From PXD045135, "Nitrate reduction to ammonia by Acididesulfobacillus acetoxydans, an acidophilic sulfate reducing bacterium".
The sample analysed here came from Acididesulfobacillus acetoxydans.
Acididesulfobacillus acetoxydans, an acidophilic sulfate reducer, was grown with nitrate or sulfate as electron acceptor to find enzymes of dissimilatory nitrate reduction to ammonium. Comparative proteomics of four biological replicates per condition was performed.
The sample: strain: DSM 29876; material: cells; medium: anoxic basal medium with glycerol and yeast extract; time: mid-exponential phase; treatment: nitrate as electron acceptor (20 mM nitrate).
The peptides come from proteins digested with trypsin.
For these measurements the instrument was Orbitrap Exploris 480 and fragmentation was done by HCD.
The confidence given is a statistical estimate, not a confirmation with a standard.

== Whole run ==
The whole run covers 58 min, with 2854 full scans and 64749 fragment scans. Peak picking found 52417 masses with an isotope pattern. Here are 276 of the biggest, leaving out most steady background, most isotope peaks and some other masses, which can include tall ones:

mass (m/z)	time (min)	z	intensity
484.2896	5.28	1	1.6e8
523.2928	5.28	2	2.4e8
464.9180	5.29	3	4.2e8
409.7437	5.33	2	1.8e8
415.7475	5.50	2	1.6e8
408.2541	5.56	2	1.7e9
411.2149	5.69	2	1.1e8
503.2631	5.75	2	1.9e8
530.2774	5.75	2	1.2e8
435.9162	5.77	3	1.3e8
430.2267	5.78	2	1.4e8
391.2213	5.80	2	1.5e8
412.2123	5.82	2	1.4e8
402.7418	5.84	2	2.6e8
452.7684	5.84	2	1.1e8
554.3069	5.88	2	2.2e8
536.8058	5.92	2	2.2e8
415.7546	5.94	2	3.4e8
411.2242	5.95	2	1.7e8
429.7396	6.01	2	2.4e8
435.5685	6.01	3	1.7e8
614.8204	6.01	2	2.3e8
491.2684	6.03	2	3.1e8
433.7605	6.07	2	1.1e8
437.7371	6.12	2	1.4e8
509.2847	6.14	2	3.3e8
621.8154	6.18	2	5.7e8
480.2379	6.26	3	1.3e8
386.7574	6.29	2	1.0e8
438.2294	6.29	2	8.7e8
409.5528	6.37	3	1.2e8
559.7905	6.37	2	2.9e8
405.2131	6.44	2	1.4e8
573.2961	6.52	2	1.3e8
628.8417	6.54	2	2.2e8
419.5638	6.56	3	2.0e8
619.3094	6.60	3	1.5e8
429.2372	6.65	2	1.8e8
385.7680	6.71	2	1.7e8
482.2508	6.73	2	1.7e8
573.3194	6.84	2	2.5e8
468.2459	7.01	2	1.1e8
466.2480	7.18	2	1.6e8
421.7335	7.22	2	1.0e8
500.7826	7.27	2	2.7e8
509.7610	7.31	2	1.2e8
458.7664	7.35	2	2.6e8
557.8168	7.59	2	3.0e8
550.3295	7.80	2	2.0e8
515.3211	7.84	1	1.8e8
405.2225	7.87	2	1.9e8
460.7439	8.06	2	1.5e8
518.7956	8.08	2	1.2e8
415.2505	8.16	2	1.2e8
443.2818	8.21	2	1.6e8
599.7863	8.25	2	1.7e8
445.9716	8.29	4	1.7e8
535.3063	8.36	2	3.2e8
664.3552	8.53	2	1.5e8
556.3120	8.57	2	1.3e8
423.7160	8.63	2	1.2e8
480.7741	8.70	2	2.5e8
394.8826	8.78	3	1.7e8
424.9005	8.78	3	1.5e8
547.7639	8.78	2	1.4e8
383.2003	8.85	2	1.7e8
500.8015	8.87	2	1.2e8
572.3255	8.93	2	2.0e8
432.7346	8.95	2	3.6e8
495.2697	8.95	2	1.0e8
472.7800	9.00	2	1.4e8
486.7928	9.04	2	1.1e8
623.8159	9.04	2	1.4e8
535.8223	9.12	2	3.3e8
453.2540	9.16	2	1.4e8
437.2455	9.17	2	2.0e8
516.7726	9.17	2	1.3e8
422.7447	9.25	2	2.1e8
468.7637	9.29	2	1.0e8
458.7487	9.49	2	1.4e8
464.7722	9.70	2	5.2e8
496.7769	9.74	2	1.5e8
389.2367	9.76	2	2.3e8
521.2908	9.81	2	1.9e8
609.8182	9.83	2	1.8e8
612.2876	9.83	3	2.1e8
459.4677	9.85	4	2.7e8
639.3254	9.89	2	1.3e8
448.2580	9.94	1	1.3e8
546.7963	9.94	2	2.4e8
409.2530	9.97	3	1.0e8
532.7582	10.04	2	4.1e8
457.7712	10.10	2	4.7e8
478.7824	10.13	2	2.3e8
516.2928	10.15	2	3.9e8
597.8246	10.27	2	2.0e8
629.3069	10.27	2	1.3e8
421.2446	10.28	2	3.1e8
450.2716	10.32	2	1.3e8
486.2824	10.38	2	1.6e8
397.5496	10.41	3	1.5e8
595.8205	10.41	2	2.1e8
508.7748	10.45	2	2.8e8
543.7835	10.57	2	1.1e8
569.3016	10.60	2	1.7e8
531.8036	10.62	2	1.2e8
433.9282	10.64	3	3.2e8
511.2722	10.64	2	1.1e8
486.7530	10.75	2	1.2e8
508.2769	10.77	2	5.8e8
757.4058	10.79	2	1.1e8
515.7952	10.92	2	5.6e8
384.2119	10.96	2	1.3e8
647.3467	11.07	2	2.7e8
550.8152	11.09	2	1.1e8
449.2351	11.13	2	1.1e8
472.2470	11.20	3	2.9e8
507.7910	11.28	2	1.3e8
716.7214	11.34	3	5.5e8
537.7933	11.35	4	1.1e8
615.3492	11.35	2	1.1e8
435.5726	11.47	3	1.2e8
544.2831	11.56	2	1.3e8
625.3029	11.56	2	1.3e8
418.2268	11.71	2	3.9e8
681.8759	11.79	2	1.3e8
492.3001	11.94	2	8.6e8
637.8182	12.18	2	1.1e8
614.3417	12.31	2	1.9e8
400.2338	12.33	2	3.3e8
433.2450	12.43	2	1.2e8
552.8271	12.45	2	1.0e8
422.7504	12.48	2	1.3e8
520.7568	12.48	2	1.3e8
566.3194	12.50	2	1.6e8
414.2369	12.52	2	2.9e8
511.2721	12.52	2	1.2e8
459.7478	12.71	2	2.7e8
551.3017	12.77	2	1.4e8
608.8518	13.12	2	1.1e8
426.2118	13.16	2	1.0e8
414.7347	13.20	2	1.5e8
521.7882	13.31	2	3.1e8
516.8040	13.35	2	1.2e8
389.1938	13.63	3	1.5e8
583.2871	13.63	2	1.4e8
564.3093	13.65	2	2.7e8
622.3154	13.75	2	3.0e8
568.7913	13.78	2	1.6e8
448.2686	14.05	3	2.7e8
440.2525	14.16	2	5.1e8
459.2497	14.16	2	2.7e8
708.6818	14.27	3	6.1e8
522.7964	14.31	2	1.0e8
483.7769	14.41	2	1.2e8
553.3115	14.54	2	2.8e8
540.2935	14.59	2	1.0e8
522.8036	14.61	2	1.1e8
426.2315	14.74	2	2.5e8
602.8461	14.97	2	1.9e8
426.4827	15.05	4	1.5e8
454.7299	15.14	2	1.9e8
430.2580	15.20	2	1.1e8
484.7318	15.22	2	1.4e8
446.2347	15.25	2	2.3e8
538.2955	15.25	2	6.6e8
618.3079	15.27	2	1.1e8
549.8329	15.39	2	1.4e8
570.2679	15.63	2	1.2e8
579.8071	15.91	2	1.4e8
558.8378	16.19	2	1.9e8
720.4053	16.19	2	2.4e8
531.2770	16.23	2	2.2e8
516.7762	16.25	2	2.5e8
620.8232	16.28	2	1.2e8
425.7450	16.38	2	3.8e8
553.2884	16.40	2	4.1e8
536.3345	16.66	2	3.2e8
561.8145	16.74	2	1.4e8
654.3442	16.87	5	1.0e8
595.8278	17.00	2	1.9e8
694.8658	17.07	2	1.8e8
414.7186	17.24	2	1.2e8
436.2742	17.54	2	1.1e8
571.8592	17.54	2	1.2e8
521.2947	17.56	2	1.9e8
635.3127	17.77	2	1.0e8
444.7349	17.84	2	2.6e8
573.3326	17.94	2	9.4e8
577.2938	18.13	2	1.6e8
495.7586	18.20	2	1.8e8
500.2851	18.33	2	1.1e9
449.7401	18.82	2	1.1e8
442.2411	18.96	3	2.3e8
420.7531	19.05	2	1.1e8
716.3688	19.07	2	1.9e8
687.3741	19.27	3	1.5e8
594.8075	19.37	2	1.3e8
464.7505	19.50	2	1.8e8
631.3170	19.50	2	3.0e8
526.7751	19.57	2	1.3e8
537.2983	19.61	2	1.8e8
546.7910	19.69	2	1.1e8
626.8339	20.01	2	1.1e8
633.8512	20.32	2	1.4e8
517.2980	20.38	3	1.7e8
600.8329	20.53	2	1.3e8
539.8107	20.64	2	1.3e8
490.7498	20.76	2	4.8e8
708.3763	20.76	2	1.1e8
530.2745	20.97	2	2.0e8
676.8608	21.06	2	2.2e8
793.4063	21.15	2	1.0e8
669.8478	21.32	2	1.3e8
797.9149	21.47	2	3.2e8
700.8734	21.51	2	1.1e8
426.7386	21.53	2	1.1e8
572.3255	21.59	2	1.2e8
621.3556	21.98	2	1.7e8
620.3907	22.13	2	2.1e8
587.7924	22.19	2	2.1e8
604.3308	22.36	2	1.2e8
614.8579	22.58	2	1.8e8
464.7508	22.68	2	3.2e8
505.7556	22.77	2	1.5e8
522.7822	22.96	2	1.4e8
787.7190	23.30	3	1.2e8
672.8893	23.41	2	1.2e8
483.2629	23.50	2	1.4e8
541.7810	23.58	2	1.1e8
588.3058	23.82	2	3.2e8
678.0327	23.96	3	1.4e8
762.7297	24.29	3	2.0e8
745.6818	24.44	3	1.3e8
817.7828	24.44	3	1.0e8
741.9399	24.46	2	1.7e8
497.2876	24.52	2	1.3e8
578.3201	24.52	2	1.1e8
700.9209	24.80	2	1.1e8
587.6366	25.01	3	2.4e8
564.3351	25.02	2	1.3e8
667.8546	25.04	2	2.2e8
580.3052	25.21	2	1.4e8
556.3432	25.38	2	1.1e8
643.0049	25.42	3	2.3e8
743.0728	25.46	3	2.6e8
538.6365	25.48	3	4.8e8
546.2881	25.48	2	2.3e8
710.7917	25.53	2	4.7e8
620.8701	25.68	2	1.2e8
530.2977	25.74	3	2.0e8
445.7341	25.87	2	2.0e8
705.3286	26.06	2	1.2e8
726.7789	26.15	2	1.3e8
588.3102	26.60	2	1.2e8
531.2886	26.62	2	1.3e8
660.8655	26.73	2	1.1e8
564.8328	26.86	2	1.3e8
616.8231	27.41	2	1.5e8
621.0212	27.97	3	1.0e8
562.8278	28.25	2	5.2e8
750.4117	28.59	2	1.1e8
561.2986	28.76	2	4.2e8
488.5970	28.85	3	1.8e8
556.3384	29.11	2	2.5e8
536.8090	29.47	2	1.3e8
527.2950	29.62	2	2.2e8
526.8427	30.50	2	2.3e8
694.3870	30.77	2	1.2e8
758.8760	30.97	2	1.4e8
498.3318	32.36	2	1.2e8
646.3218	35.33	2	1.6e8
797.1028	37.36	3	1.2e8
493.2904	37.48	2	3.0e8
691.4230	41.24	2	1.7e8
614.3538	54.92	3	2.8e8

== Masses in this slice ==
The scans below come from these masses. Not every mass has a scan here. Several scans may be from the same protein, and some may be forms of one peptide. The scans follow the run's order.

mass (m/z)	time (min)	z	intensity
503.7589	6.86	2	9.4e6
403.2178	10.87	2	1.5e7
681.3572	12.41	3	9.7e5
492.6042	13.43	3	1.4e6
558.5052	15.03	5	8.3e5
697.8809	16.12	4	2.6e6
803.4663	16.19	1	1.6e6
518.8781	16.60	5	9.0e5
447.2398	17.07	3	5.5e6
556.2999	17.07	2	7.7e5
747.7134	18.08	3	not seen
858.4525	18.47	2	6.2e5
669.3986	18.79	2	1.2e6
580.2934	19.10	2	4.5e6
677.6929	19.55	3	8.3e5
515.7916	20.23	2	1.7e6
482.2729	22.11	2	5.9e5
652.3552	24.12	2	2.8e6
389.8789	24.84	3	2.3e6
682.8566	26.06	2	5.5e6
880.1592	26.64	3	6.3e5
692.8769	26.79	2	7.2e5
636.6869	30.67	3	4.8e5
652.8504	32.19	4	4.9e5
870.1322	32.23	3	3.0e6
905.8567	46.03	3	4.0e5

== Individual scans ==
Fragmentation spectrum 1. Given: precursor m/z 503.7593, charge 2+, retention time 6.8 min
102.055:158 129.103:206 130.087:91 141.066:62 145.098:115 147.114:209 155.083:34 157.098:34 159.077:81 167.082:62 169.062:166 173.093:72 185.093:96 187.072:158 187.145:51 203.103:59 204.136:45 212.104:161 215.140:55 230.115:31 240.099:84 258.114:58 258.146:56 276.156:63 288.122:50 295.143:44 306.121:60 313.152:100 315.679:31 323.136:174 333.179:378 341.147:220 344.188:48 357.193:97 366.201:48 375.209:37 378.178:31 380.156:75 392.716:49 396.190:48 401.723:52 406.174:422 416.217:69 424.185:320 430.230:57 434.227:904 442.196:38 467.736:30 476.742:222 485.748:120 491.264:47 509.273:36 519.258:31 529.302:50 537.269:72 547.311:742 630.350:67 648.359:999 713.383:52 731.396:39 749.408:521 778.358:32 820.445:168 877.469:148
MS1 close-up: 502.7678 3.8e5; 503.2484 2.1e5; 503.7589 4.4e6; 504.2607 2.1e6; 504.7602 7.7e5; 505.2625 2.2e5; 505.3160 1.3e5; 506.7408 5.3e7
Candidates, best first: {"EGATTITGEK": "very high"}
Source protein: 4-hydroxybenzoyl-CoA reductase subunit alpha (DEACI_1597, A0A8S0WN18)
Interpreted peaks:
147.11 → y1
276.16 → y2
333.18 → y3
434.23 → y4
547.31 → y5
648.36 → y6
749.41 → y7
375.21 → y7^2
820.45 → y8
877.47 → y9
187.07 → b2
129.10 → y1-H2O
130.09 → y1-NH3
258.15 → y2-H2O
416.22 → y4-H2O
529.30 → y5-H2O
630.35 → y6-H2O
315.68 → y6-H2O^2
731.40 → y7-H2O
366.20 → y7-H2O^2
401.72 → y8-H2O^2
430.23 → y9-H2O^2
169.06 → b2-H2O
240.10 → b3-H2O
341.15 → b4-H2O
442.20 → b5-H2O
102.06 → a1
159.08 → a2
230.12 → a3
145.10 → int. AT-CO
155.08 → int. AT-H2O
173.09 → int. AT
185.09 → int. TT-H2O
187.15 → int. TI-CO
203.10 → int. TT
215.14 → int. TI
288.12 → int. TGE

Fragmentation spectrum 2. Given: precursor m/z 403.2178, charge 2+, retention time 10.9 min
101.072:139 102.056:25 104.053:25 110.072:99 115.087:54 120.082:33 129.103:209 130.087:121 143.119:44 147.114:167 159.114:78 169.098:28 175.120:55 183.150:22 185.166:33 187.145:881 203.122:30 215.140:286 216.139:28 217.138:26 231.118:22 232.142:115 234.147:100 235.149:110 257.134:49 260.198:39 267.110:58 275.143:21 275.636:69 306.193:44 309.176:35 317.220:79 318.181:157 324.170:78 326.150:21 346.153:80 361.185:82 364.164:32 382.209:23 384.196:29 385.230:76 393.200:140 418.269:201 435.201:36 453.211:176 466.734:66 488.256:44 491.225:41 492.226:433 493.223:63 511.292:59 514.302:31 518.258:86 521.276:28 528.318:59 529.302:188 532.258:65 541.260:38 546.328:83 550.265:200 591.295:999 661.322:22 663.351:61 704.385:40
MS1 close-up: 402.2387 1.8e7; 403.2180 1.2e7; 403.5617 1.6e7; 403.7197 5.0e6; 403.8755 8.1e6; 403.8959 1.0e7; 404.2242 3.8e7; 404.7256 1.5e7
Candidates, best first: {"TLVMEGR": "very high"}
Source protein: 4-hydroxybenzoyl-CoA reductase subunit alpha (DEACI_1597, A0A8S0WN18)
Interpreted peaks:
175.12 → y1
232.14 → y2
361.19 → y3
492.23 → y4
591.30 → y5
704.39 → y6
215.14 → b2
187.15 → a2
203.12 → int. VM-CO
231.12 → int. VM
102.06 → imm. E
104.05 → imm. M
Likely interfering peptide: SVHEPLQTGLK [z=3] - y1 147.11, y2 260.20, y3 317.22, b3 324.17, y4 418.27, b4 453.21, y5 546.33, b5 550.27, b6 663.35

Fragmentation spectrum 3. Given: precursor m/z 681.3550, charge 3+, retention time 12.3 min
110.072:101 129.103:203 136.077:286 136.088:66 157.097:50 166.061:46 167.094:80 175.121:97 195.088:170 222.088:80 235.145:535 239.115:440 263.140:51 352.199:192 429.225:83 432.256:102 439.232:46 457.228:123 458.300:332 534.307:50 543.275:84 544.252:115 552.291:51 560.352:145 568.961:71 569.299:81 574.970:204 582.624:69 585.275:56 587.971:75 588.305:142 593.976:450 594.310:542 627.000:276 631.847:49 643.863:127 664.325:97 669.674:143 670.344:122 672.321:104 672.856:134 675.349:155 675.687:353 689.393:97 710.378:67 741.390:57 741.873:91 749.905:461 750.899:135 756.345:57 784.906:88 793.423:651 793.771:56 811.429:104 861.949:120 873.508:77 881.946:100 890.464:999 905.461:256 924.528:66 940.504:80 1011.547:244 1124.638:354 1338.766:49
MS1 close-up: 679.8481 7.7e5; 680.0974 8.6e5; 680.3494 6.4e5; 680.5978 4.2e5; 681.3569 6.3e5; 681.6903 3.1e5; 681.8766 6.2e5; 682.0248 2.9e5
Candidates, best first: {"YVGHSPDRQEALEKVTGR": "very high"}
Source protein: 4-hydroxybenzoyl-CoA reductase subunit alpha (DEACI_1597, A0A8S0WN18)
Interpreted peaks:
175.12 → y1
432.26 → y4
560.35 → y5
689.39 → y6
873.51 → y8
643.86 → y11^2
749.91 → y13^2
793.42 → y14^2
861.95 → y15^2
574.97 → y15^3
890.46 → y16^2
593.98 → y16^3
627.00 → y17^3
263.14 → b2
457.23 → b4
544.25 → b5
756.35 → b7
585.28 → b10^2
741.39 → y13-NH3^2
784.91 → y14-NH3^2
881.95 → y16-NH3^2
235.15 → a2
429.23 → a4
675.35 → prec-H2O^3
675.69 → prec-NH3^3
129.10 → int. VG-CO
157.10 → int. VG
167.09 → int. GH-CO
195.09 → int. GH
110.07 → imm. H
136.08 → imm. Y
594.31 → y16^3 13C
Likely interfering peptide: THLSLTHDPTLK [z=2] - b2 239.12, b3 352.20, b4 439.23, y4 458.30, y7 811.43, y9 1011.55, y10 1124.64

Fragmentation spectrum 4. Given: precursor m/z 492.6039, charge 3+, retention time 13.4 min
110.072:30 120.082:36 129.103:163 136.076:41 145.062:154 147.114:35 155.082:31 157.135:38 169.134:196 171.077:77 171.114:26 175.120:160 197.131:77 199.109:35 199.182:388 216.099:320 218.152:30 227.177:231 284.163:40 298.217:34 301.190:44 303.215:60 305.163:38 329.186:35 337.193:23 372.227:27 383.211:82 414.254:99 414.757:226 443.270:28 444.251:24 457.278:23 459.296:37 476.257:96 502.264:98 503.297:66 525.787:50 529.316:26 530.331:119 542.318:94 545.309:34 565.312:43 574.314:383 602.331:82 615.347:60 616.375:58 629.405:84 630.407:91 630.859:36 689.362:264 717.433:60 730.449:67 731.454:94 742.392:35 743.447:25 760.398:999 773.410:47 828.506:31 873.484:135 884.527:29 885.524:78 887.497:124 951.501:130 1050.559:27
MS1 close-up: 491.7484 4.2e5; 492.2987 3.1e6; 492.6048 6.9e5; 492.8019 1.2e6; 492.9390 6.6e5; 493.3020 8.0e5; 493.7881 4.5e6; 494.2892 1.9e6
Candidates, best first: {"SGALPVSM(+15.99)TIAEKR": "very high"}
Source protein: Protein translocase subunit SecD (secD, A0A8S0WYV4)
Interpreted peaks:
175.12 → y1
303.22 → y2
503.30 → y4
616.38 → y5
717.43 → y6
951.50 → y8
476.26 → y8^2
1050.56 → y9
525.79 → y9^2
574.31 → y10^2
630.86 → y11^2
145.06 → b2
216.10 → b3
329.19 → b4
414.25 → y3-H2O
887.50 → y8-CH4SO
444.25 → y8-CH4SO^2
542.32 → y10-CH4SO^2
565.31 → y10-H2O^2
301.19 → a4
284.16 → int. PVS
Likely interfering peptide: VGPTVAAAVAK [z=2] - y1 147.11, y2 218.15, y5 459.30, y6 530.33, y7 629.41, y8 730.45, y10 884.53

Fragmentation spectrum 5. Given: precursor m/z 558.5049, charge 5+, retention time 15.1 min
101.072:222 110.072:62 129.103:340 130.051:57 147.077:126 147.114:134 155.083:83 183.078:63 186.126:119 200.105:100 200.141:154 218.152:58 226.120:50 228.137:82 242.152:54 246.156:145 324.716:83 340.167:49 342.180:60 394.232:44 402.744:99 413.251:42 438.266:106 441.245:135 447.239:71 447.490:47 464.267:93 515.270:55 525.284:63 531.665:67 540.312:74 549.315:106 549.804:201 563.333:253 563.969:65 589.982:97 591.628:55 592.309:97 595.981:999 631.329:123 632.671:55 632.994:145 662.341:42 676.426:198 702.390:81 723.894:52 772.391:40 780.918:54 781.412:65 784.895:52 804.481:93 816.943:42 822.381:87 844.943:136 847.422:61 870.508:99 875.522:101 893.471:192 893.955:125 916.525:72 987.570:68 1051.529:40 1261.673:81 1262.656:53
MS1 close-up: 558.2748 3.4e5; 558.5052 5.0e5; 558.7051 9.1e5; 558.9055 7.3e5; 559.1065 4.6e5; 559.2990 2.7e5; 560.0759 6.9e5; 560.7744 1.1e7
Candidates, best first: {"GGVHLVLQAQPGANGKPITKDDMDKAK": "very high"}
Source protein: Protein translocase subunit SecD (secD, A0A8S0WYV4)
Interpreted peaks:
147.11 → y1
218.15 → y2
592.31 → y5
822.38 → y7
1051.53 → y9
1261.67 → y11
631.33 → y11^2
723.89 → y13^2
780.92 → y14^2
844.94 → y16^2
893.47 → y17^2
595.98 → y17^3
662.34 → y19^3
464.27 → b5
563.33 → b6
676.43 → b7
804.48 → b8
402.74 → b8^2
875.52 → b9
438.27 → b9^2
129.10 → y1-H2O
200.14 → y2-H2O
772.39 → y14-NH3^2
394.23 → b8-NH3^2
186.13 → a3
155.08 → int. PG
200.11 → int. QA
226.12 → int. QP
242.15 → int. LQ
340.17 → int. PGAN
525.28 → int. PGANGK
101.07 → imm. Q
110.07 → imm. H

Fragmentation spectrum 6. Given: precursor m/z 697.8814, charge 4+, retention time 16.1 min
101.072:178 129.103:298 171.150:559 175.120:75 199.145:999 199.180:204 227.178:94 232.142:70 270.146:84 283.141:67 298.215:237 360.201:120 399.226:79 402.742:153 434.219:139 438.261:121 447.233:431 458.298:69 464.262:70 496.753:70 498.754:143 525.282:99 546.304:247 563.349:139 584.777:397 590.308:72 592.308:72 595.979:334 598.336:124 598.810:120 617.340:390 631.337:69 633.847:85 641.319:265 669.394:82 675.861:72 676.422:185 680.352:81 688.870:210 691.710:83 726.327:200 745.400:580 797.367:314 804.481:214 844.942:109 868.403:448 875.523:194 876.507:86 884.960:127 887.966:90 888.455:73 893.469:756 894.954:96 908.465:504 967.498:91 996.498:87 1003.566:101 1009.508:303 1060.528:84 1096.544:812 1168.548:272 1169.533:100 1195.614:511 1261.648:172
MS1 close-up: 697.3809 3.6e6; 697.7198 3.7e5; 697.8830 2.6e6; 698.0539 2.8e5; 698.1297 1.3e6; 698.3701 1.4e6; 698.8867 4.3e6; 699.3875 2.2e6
Same neutral mass as scan 5, at another charge. The peaks in common include that scan's b9, b9^2, y5, y11, y11^2, y16^2, y17^2 and y17^3.
Candidates, best first: {"GGVHLVLQAQPGANGKPITKDDMDKAK": "high"}
Source protein: Protein translocase subunit SecD (secD, A0A8S0WYV4)
Interpreted peaks:
592.31 → y5
1261.65 → y11
631.34 → y11^2
844.94 → y16^2
893.47 → y17^2
595.98 → y17^3
464.26 → b5
676.42 → b7
804.48 → b8
402.74 → b8^2
875.52 → b9
438.26 → b9^2
1003.57 → b10
129.10 → y1-H2O
884.96 → y17-NH3^2
101.07 → imm. Q
Likely interfering peptide: VVVSTYQAVSGAGR [z=2] - y1 175.12, b2 199.15, y2 232.14, b3 298.22, y4 360.20, y5 447.23, y6 546.30, y7 617.34, y8 745.40, y9 908.47, y10 1009.51, y11 1096.54, y12 1195.61

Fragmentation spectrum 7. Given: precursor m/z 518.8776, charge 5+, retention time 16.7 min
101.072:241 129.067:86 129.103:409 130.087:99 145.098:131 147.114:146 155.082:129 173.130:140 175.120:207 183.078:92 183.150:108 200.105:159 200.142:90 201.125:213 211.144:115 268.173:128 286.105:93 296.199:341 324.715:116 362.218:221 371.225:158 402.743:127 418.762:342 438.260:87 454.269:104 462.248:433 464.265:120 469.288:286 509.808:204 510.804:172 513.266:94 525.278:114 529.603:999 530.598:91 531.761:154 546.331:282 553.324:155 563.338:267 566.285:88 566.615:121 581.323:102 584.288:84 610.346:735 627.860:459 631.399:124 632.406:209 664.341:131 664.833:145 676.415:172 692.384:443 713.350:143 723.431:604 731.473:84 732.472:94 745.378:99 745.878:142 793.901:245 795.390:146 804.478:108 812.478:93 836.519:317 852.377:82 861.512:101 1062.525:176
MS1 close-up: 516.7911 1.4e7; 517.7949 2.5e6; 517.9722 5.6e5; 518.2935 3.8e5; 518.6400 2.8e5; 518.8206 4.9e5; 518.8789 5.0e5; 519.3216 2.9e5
Candidates, best first: {"GGVHLVLQAQPGANGKPITKDDMDK as its M+1 isotope": "high"}
Source protein: Protein translocase subunit SecD (secD, A0A8S0WYV4)
Interpreted peaks:
147.11 → y1
852.38 → y7
1062.53 → y9
531.76 → y9^2
745.38 → y14^2
793.90 → y15^2
529.60 → y15^3
464.27 → b5
563.34 → b6
676.42 → b7
804.48 → b8
402.74 → b8^2
438.26 → b9^2
129.10 → y1-H2O
130.09 → y1-NH3
525.28 → int. PGANGK
101.07 → imm. Q
745.88 → y14^2 13C

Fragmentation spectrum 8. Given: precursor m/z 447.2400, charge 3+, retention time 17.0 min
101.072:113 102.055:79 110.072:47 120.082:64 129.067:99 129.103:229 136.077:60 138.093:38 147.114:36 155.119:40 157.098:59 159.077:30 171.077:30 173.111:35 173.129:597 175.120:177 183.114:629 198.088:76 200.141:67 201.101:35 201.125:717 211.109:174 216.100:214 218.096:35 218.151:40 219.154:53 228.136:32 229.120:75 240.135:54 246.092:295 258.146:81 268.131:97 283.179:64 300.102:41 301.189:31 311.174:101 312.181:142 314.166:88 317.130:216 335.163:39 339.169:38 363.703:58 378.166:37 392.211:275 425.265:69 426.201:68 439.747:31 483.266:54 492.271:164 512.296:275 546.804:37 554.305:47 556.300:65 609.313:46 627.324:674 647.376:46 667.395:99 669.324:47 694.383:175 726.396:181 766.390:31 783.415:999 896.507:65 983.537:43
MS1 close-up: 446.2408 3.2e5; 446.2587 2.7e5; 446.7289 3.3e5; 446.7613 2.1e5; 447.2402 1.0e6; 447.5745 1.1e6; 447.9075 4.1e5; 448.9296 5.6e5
Candidates, best first: {"EVGASLGVDSLHR": "very high"}
Source protein: Protein translocase subunit SecD (secD, A0A8S0WYV4)
Interpreted peaks:
175.12 → y1
312.18 → y2
425.27 → y3
512.30 → y4
627.32 → y5
314.17 → y5^2
726.40 → y6
363.70 → y6^2
783.42 → y7
392.21 → y7^2
896.51 → y8
983.54 → y9
492.27 → y9^2
556.30 → y11^2
229.12 → b2
609.31 → y5-H2O
766.39 → y7-NH3
439.75 → y8-H2O^2
483.27 → y9-H2O^2
211.11 → b2-H2O
268.13 → b3-H2O
339.17 → b4-H2O
426.20 → b5-H2O
102.06 → a1
201.13 → a2
258.15 → a3
101.07 → int. GA-CO
129.07 → int. GA
129.10 → int. VG-CO
157.10 → int. VG
159.08 → int. AS
198.09 → int. GAS-H2O
216.10 → int. GAS
228.14 → int. VGA
110.07 → imm. H

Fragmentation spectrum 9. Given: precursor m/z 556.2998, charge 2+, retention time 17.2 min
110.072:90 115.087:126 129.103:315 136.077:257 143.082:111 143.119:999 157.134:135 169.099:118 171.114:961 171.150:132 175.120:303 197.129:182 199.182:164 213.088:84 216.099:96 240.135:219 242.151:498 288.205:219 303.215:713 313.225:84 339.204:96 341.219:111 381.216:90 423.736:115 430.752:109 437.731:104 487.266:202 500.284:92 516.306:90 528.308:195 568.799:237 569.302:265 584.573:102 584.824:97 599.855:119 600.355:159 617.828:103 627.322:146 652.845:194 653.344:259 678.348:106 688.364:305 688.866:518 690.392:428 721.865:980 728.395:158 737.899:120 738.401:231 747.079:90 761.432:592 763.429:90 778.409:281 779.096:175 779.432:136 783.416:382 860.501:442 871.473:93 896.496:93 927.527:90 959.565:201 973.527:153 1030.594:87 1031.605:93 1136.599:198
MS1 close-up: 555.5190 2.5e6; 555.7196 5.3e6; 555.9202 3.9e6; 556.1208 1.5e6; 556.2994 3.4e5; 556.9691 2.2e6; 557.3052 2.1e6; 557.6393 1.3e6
Against scan 8, the neutral mass is about 228.11 Da lighter. The two peak together, so the shorter may have broken off the longer in the ion source. Recurring here: that scan's y1, y5, y7 and y8.
Candidates, best first: {"GASLGVDSLHR": "low"}
Source protein: Protein translocase subunit SecD (secD, A0A8S0WYV4), if the peptide is right
Interpreted peaks:
175.12 → y1
627.32 → y5
783.42 → y7
896.50 → y8
216.10 → b3
110.07 → imm. H

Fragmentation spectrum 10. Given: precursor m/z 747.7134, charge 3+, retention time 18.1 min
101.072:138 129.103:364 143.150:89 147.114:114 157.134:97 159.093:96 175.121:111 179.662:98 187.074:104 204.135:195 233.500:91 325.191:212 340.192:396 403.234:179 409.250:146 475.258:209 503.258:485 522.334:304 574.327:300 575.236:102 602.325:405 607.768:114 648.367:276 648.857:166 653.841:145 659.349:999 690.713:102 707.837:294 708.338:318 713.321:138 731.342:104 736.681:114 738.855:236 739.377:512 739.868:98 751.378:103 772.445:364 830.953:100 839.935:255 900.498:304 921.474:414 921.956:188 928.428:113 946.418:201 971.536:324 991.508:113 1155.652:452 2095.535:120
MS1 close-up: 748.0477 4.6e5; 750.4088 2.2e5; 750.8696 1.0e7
Candidates, best first: {"GETDTAGVSGAPVQAGAIGAQAQGK": "high"}
Source protein: Glycosyl transferase group 1 (DEACI_0251, A0A8S0Y1L7)
Interpreted peaks:
147.11 → y1
204.14 → y2
403.23 → y4
602.33 → y6
659.35 → y7
772.45 → y8
900.50 → y10
971.54 → y11
648.37 → y14^2
187.07 → b2
575.24 → b6
946.42 → b11
129.10 → y1-H2O
713.32 → b8-H2O
325.19 → int. PVQ
101.07 → imm. Q

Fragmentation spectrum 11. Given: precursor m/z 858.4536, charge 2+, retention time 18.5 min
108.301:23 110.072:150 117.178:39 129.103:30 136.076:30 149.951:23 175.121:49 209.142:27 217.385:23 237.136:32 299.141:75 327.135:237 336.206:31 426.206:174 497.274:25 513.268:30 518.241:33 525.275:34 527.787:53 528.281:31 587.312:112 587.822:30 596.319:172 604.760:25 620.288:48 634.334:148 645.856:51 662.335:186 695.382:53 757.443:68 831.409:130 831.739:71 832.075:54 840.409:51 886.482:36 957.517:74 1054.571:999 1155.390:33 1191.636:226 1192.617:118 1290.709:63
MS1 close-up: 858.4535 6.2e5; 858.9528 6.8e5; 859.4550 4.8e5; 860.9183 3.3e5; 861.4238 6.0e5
Candidates, best first: {"YYVVHPAEAQQALAR": "very high"}
Source protein: RNA methyltransferase domain protein (DEACI_0882, A0A8S0W9M3)
Interpreted peaks:
175.12 → y1
757.44 → y7
886.48 → y8
957.52 → y9
1054.57 → y10
527.79 → y10^2
1191.64 → y11
596.32 → y11^2
1290.71 → y12
645.86 → y12^2
695.38 → y13^2
327.14 → b2
426.21 → b3
525.28 → b4
662.34 → b5
587.31 → y11-H2O^2
299.14 → a2
209.14 → int. VH-CO
237.14 → int. VH
336.21 → int. VVH
110.07 → imm. H
136.08 → imm. Y

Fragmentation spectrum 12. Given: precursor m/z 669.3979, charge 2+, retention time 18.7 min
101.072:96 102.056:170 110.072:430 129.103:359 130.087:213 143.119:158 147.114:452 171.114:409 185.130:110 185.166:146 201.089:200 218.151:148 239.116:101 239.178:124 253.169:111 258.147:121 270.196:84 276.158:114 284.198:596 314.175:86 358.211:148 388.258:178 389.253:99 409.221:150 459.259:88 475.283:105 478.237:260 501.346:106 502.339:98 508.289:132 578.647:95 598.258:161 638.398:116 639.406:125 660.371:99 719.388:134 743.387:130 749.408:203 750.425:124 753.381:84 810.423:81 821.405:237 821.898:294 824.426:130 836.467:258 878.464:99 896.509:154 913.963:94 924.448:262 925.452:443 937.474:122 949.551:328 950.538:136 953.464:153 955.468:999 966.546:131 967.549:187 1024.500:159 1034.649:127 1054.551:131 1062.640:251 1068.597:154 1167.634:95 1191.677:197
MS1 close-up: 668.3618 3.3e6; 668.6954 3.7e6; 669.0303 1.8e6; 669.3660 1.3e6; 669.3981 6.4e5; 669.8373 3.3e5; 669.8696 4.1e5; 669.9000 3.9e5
Candidates, best first: {"IRPVSPGELIEK": "high"}
Source protein: histidine kinase (DEACI_1084, A0A8S0WWT3)
Interpreted peaks:
147.11 → y1
276.16 → y2
1068.60 → y10
270.20 → b2
836.47 → b8
949.55 → b9
475.28 → b9^2
1062.64 → b10
1191.68 → b11
129.10 → y1-H2O
130.09 → y1-NH3
258.15 → y2-H2O
253.17 → b2-NH3
1034.65 → a10
102.06 → imm. E
Likely interfering peptide: VATHVTEADIAEQHIGIAK [z=3] - b2 171.11, y2 218.15, y4 388.26, b4 409.22, y5 501.35, b5 508.29, y6 638.40, b9 924.45, y9 966.55

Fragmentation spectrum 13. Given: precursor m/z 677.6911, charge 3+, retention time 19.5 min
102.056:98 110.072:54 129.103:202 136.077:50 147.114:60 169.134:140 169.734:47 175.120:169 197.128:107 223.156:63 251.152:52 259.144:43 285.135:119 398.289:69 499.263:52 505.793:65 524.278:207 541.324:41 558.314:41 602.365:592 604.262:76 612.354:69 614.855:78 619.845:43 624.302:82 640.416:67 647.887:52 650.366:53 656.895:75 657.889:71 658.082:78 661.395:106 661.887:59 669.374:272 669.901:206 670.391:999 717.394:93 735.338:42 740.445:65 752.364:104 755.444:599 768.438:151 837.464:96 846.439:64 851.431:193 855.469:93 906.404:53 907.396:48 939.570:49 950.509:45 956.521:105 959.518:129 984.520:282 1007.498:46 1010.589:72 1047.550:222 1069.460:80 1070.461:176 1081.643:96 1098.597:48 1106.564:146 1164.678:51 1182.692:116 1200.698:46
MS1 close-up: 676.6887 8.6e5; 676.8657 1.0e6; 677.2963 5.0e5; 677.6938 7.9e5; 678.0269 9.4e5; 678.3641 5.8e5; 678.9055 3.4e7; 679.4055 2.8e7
Candidates, best first: {"RVNELGVSEPVVQADYQK": "very high"}
Source protein: Protein translocase subunit SecD (secD, A0A8S0WYV4)
Interpreted peaks:
147.11 → y1
624.30 → y5
752.36 → y6
851.43 → y7
950.51 → y8
1047.55 → y9
524.28 → y9^2
499.26 → b4
612.35 → b5
669.37 → b6
768.44 → b7
855.47 → b8
984.52 → b9
129.10 → y1-H2O
735.34 → y6-NH3
837.46 → b8-H2O
740.45 → a7
956.52 → a9
102.06 → imm. E
136.08 → imm. Y

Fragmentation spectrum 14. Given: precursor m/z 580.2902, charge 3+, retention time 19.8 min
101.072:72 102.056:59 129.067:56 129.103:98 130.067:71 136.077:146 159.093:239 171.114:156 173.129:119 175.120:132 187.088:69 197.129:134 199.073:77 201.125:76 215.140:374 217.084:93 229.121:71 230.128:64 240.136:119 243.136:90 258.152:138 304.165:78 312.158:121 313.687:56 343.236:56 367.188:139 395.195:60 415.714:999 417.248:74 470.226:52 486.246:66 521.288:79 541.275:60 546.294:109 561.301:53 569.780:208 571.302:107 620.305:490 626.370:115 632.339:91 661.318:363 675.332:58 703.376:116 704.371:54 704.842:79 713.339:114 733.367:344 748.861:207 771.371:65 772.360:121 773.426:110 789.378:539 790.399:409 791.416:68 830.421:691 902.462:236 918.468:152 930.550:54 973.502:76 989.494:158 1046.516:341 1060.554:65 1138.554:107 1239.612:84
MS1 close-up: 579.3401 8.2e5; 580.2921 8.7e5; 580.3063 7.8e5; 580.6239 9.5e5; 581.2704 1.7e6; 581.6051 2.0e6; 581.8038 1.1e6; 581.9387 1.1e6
Candidates, best first: {"EIAWTGYQSAAEREK": "very high"}
Source protein: 4-hydroxybenzoyl-CoA reductase subunit alpha (DEACI_1597, A0A8S0WN18)
Interpreted peaks:
561.30 → y4
632.34 → y5
703.38 → y6
918.47 → y8
541.28 → y9^2
1138.55 → y10
569.78 → y10^2
1239.61 → y11
620.31 → y11^2
713.34 → y12^2
748.86 → y13^2
243.14 → b2
129.10 → y1-H2O
130.07 → y2-NH3^2
102.06 → a1
215.14 → a2
101.07 → imm. Q
136.08 → imm. Y
159.09 → imm. W

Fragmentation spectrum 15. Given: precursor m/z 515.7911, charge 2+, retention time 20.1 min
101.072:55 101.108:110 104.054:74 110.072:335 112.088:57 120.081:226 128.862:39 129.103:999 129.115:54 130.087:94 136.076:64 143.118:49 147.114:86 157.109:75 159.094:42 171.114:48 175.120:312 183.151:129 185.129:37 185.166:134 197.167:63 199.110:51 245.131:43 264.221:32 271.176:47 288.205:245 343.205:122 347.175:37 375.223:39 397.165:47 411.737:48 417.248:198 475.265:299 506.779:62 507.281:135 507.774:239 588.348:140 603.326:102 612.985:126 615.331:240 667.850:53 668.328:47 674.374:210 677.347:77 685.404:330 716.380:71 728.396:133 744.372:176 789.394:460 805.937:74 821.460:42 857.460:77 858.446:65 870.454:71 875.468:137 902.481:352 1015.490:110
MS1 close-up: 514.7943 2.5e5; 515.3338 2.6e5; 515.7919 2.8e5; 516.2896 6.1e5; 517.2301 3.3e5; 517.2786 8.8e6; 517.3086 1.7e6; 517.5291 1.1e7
Candidates, best first: {"KLDAWLER": "very high"}
Source protein: Glycosyl transferase group 1 (DEACI_0251, A0A8S0Y1L7)
Interpreted peaks:
175.12 → y1
417.25 → y3
603.33 → y4
674.37 → y5
789.39 → y6
902.48 → y7
157.11 → y1-H2O
101.11 → a1
506.78 → prec-H2O^2
507.28 → prec-NH3^2
112.09 → imm. R-NH3
129.12 → imm. R
159.09 → imm. W
Likely interfering peptide: RFPVDELR [z=2] - y2 288.21, b5 615.33, y6 728.40, b6 744.37, b7 857.46, y7 875.47

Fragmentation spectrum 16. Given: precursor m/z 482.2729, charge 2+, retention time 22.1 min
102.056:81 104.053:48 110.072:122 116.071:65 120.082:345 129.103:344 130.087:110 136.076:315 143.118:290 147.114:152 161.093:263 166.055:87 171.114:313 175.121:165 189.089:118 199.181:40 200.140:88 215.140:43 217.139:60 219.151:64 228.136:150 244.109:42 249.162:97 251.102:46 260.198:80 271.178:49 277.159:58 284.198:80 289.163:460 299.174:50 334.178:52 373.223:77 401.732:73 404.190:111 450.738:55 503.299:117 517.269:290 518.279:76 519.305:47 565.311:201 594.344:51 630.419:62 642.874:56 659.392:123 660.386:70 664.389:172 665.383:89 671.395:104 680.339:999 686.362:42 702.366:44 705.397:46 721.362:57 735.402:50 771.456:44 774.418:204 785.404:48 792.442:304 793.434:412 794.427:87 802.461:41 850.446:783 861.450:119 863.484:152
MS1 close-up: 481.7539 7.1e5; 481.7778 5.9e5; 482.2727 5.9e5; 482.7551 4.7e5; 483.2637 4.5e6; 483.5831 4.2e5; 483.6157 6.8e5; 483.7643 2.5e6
Candidates, best first: {"IGIYLDNR": "high"}
Source protein: Protein translocase subunit SecD (secD, A0A8S0WYV4)
Interpreted peaks:
175.12 → y1
289.16 → y2
404.19 → y3
517.27 → y4
680.34 → y5
793.43 → y6
850.45 → y7
171.11 → b2
284.20 → b3
143.12 → a2
334.18 → int. GIY
136.08 → imm. Y
Likely interfering peptide: TSDGVGWLK [z=2] - y1 147.11, b2 189.09, y2 260.20, y4 503.30, y6 659.39, y7 774.42, y8 861.45

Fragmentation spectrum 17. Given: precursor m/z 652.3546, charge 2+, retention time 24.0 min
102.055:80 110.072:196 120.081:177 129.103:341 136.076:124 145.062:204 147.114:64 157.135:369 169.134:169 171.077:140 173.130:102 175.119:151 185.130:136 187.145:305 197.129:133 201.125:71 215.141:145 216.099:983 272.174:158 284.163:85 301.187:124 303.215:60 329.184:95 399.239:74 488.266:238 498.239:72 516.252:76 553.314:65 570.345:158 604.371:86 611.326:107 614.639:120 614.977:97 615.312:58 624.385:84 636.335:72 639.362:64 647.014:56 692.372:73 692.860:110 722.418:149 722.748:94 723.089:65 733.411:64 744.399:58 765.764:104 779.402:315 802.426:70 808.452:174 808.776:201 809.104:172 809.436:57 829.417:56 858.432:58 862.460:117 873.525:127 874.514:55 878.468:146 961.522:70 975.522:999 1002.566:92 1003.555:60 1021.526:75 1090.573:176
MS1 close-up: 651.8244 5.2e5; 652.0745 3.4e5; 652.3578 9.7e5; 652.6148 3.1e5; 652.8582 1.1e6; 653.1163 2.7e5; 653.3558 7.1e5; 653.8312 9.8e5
Relative to scan 4, the neutral mass is about 172.10 Da lighter. The peaks in common include that scan's b2, b3 and b4. Moved by the same mass, divided by the ion's charge: that scan's y8 to 779.40 (y7 here), y9 to 878.47 (y8 here), y10^2 to 488.27 (y9^2 here).
Candidates, best first: {"SGALPVSMTIAEK": "very high"}
Source protein: Protein translocase subunit SecD (secD, A0A8S0WYV4)
Interpreted peaks:
147.11 → y1
692.37 → y6
779.40 → y7
878.47 → y8
975.52 → y9
488.27 → y9^2
145.06 → b2
216.10 → b3
329.18 → b4
129.10 → y1-H2O
301.19 → a4
284.16 → int. PVS
516.25 → int. PVSMT
102.06 → imm. E

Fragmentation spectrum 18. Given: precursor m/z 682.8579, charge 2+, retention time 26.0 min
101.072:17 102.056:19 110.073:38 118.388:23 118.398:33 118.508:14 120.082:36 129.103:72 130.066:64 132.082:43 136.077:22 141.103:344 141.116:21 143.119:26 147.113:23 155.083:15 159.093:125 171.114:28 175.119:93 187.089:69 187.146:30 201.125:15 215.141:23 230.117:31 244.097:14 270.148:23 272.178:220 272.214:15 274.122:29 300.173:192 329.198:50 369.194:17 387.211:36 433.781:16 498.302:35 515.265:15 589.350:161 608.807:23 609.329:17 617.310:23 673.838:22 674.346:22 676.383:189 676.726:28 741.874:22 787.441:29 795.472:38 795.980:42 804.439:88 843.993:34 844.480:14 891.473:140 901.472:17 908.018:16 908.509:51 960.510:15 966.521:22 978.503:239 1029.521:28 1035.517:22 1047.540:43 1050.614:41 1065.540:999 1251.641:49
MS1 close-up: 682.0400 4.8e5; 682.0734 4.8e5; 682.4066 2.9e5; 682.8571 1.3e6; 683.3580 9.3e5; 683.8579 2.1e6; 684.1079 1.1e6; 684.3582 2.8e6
Candidates, best first: {"IWSSSQSPFAVR": "very high"}
Source protein: 4-hydroxybenzoyl-CoA reductase subunit alpha (DEACI_1597, A0A8S0WN18)
Interpreted peaks:
175.12 → y1
589.35 → y5
676.38 → y6
804.44 → y7
891.47 → y8
978.50 → y9
1065.54 → y10
300.17 → b2
617.31 → y11-H2O^2
369.19 → b3-H2O
272.18 → a2
674.35 → prec-NH3^2
143.12 → int. AV-CO
171.11 → int. AV
274.12 → int. WS
101.07 → imm. Q
120.08 → imm. F
159.09 → imm. W

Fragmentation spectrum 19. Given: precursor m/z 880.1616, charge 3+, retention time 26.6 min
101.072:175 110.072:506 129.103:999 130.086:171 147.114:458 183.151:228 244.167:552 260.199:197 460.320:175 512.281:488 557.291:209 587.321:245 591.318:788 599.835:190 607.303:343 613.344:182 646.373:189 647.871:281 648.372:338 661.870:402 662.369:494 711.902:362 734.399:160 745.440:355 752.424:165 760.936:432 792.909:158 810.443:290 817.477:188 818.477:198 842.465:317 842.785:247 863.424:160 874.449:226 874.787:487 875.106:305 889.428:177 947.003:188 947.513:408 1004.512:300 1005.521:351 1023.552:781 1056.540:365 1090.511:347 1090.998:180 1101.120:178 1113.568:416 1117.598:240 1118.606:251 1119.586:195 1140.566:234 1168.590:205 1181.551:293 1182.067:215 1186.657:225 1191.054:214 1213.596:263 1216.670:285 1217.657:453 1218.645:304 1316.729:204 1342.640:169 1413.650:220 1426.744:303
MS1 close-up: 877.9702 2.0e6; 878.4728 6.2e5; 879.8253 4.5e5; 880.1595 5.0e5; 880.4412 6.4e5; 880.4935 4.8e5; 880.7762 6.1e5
Candidates, best first: {"LPQVAHVPLETHVVIVQADPYSPK as its M+1 isotope": "high"}
Source protein: 4-hydroxybenzoyl-CoA reductase subunit alpha (DEACI_1597, A0A8S0WN18)
Interpreted peaks:
147.11 → y1
244.17 → y2
591.32 → y5
1004.51 → y9
1117.60 → y10
1216.67 → y11
646.37 → b6
745.44 → b7
661.87 → b12^2
760.94 → b14^2
817.48 → b15^2
129.10 → y1-H2O
130.09 → y1-NH3
599.84 → y11-H2O^2
752.42 → b14-NH3^2
183.15 → a2
101.07 → imm. Q
110.07 → imm. H
662.37 → b12^2 13C
1005.52 → y9 13C
1118.61 → y10 13C

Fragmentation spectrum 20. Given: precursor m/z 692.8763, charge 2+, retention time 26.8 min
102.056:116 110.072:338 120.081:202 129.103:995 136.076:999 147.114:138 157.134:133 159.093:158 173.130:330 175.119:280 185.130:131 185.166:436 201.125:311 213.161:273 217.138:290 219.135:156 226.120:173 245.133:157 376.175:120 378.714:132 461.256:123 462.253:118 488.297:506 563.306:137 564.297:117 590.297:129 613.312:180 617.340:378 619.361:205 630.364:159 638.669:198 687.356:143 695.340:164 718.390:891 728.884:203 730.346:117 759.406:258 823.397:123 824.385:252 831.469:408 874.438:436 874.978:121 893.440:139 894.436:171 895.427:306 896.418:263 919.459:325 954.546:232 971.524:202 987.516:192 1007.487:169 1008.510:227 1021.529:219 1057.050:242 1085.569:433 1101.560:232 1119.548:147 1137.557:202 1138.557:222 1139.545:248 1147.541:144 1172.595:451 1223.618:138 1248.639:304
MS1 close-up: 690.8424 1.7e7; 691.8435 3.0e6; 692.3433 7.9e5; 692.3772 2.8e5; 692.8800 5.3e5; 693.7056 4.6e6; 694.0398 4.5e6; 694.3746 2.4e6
Candidates, best first: {"LVANLDEAAAEIR": "very high"}
Source protein: RNA methyltransferase domain protein (DEACI_0882, A0A8S0W9M3)
Interpreted peaks:
175.12 → y1
630.36 → y6
759.41 → y7
874.44 → y8
987.52 → y9
1101.56 → y10
1172.60 → y11
213.16 → b2
185.17 → a2
102.06 → imm. E
Likely interfering peptide: KLPQEFIDNYLTEGGARK [z=3] - y1 147.11, y5 488.30, y6 617.34, y7 718.39, y8 831.47, b8 971.52, b9 1085.57, y11 1223.62, b10 1248.64

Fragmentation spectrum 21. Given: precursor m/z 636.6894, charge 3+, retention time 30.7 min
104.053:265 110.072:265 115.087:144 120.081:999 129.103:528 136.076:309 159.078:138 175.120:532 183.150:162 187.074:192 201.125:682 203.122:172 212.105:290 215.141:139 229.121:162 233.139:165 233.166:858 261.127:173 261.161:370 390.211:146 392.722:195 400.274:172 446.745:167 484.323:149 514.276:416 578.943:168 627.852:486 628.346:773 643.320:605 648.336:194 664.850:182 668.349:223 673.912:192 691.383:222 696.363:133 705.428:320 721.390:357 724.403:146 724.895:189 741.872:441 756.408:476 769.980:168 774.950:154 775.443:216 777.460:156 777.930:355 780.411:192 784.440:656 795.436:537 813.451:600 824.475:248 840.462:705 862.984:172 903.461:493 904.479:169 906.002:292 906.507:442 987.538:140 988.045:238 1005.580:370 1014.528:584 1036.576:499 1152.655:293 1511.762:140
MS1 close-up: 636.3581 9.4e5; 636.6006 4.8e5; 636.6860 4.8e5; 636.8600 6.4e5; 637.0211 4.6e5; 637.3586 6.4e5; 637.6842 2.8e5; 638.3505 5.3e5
Candidates, best first: {"DIPDRVVPIFIENPQR": "very high"}
Source protein: 4-hydroxybenzoyl-CoA reductase subunit alpha (DEACI_1597, A0A8S0WN18)
Interpreted peaks:
175.12 → y1
514.28 → y4
643.32 → y5
756.41 → y6
903.46 → y7
840.46 → y14^2
229.12 → b2
696.36 → b6
795.44 → b7
446.75 → b8^2
1005.58 → b9
1152.66 → b10
201.13 → a2
120.08 → imm. F

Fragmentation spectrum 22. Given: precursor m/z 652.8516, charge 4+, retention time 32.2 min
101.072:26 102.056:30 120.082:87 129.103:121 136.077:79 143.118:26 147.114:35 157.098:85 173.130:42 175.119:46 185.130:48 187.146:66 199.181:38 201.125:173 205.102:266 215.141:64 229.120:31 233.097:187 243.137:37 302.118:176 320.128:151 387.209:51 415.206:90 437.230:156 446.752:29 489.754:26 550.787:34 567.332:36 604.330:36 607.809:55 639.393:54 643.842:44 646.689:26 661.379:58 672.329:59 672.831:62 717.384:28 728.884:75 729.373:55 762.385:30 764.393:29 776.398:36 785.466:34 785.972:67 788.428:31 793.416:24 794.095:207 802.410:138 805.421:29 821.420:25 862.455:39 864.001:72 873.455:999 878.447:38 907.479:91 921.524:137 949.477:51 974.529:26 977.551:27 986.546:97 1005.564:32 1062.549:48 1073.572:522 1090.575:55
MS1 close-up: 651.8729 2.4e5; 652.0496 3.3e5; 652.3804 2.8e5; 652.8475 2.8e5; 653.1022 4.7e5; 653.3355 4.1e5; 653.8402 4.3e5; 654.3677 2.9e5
Compared with scan 21, this peptide measures about 700.33 Da heavier. Recurring here: scan 21's b2, b8^2 and y1.
Candidates, best first: {"DIPDRVVPIFIENPQRDGPFGAR": "high"}
Source protein: 4-hydroxybenzoyl-CoA reductase subunit alpha (DEACI_1597, A0A8S0WN18)
Interpreted peaks:
175.12 → y1
604.33 → y6
550.79 → y10^2
607.81 → y11^2
672.33 → y12^2
802.41 → y14^2
907.48 → y16^2
794.10 → y21^3
229.12 → b2
446.75 → b8^2
201.13 → a2
101.07 → imm. Q
102.06 → imm. E
120.08 → imm. F
672.83 → y12^2 13C
Likely interfering peptide: TMSLPDELMIR [z=2] - b2 233.10, b3 320.13, y5 661.38, y6 776.40, y7 873.46, y8 986.55, y9 1073.57

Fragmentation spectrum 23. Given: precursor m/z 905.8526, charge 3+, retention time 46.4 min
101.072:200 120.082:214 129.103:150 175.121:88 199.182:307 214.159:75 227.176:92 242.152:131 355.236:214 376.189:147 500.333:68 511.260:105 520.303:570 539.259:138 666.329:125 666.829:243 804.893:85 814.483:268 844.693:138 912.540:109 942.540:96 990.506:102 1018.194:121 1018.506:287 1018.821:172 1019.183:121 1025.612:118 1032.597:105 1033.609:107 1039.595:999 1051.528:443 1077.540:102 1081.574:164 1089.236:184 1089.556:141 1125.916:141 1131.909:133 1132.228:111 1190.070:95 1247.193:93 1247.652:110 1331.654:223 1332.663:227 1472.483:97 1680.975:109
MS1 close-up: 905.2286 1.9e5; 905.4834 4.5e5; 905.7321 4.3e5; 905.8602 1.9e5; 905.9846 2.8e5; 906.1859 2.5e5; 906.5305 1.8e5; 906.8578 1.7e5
Candidates, best first: {"IFDYIGAQKPILGFLPQGVAADLIR": "high"}
Source protein: Glycosyl transferase group 1 (DEACI_0251, A0A8S0Y1L7)
Interpreted peaks:
175.12 → y1
814.48 → y8
942.54 → y9
1039.60 → y10
520.30 → y10^2
1032.60 → y20^2
376.19 → b3
539.26 → b4
511.26 → a4
101.07 → imm. Q
120.08 → imm. F
Likely interfering peptide: AVALIEETVENNPFISPYLQAQDR [z=3] - b3 242.15, b4 355.24, y8 990.51, y9 1077.54

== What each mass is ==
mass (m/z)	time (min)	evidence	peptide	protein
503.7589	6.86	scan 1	EGATTITGEK	4-hydroxybenzoyl-CoA reductase subunit alpha (A0A8S0WN18)
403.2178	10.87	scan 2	TLVMEGR	4-hydroxybenzoyl-CoA reductase subunit alpha (A0A8S0WN18)
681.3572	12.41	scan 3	YVGHSPDRQEALEKVTGR	4-hydroxybenzoyl-CoA reductase subunit alpha (A0A8S0WN18)
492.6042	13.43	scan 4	SGALPVSM(+15.99)TIAEKR	secD
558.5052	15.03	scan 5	GGVHLVLQAQPGANGKPITKDDMDKAK	secD
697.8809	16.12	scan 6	GGVHLVLQAQPGANGKPITKDDMDKAK	secD
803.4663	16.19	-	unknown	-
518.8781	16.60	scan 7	GGVHLVLQAQPGANGKPITKDDMDK as its M+1 isotope	secD
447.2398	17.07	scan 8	EVGASLGVDSLHR	secD
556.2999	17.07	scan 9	GASLGVDSLHR (uncertain)	secD, if the peptide is right
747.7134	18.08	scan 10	GETDTAGVSGAPVQAGAIGAQAQGK	Glycosyl transferase group 1 (A0A8S0Y1L7)
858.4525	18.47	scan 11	YYVVHPAEAQQALAR	RNA methyltransferase domain protein (A0A8S0W9M3)
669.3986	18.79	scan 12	IRPVSPGELIEK	histidine kinase (A0A8S0WWT3)
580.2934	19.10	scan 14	EIAWTGYQSAAEREK	4-hydroxybenzoyl-CoA reductase subunit alpha (A0A8S0WN18)
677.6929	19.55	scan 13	RVNELGVSEPVVQADYQK	secD
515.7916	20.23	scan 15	KLDAWLER	Glycosyl transferase group 1 (A0A8S0Y1L7)
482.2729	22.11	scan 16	IGIYLDNR	secD
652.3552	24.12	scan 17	SGALPVSMTIAEK	secD
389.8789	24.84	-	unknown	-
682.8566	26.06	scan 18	IWSSSQSPFAVR	4-hydroxybenzoyl-CoA reductase subunit alpha (A0A8S0WN18)
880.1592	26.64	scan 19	LPQVAHVPLETHVVIVQADPYSPK as its M+1 isotope	4-hydroxybenzoyl-CoA reductase subunit alpha (A0A8S0WN18)
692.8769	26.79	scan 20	LVANLDEAAAEIR	RNA methyltransferase domain protein (A0A8S0W9M3)
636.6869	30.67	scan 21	DIPDRVVPIFIENPQR	4-hydroxybenzoyl-CoA reductase subunit alpha (A0A8S0WN18)
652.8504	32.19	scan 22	DIPDRVVPIFIENPQRDGPFGAR	4-hydroxybenzoyl-CoA reductase subunit alpha (A0A8S0WN18)
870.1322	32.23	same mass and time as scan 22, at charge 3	DIPDRVVPIFIENPQRDGPFGAR	4-hydroxybenzoyl-CoA reductase subunit alpha (A0A8S0WN18)
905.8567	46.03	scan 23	IFDYIGAQKPILGFLPQGVAADLIR	Glycosyl transferase group 1 (A0A8S0Y1L7)

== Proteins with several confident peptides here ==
- Scans 1, 2, 3, 14, 18, 19, 21 and 22: 8 peptides of 4-hydroxybenzoyl-CoA reductase subunit alpha (DEACI_1597, A0A8S0WN18). These scans cover residues 2-8, 20-37, 204-227, 230-241, 416-425, 443-457 and 730-752 of its 797 residues.
- Scans 4, 5, 6, 7, 8, 13, 16 and 17: 7 peptides of Protein translocase subunit SecD (secD, A0A8S0WYV4). These scans cover residues 42-68, 74-91, 172-179 and 215-241 of its 410 residues. Scan 9 may belong here too.
- Scans 10, 15 and 23: 3 peptides of Glycosyl transferase group 1 (DEACI_0251, A0A8S0Y1L7). These scans cover residues 100-124, 264-271 and 424-448 of its 521 residues.
- Scans 11 and 20: 2 peptides of RNA methyltransferase domain protein (DEACI_0882, A0A8S0W9M3). These scans cover residues 40-54 and 81-93 of its 180 residues.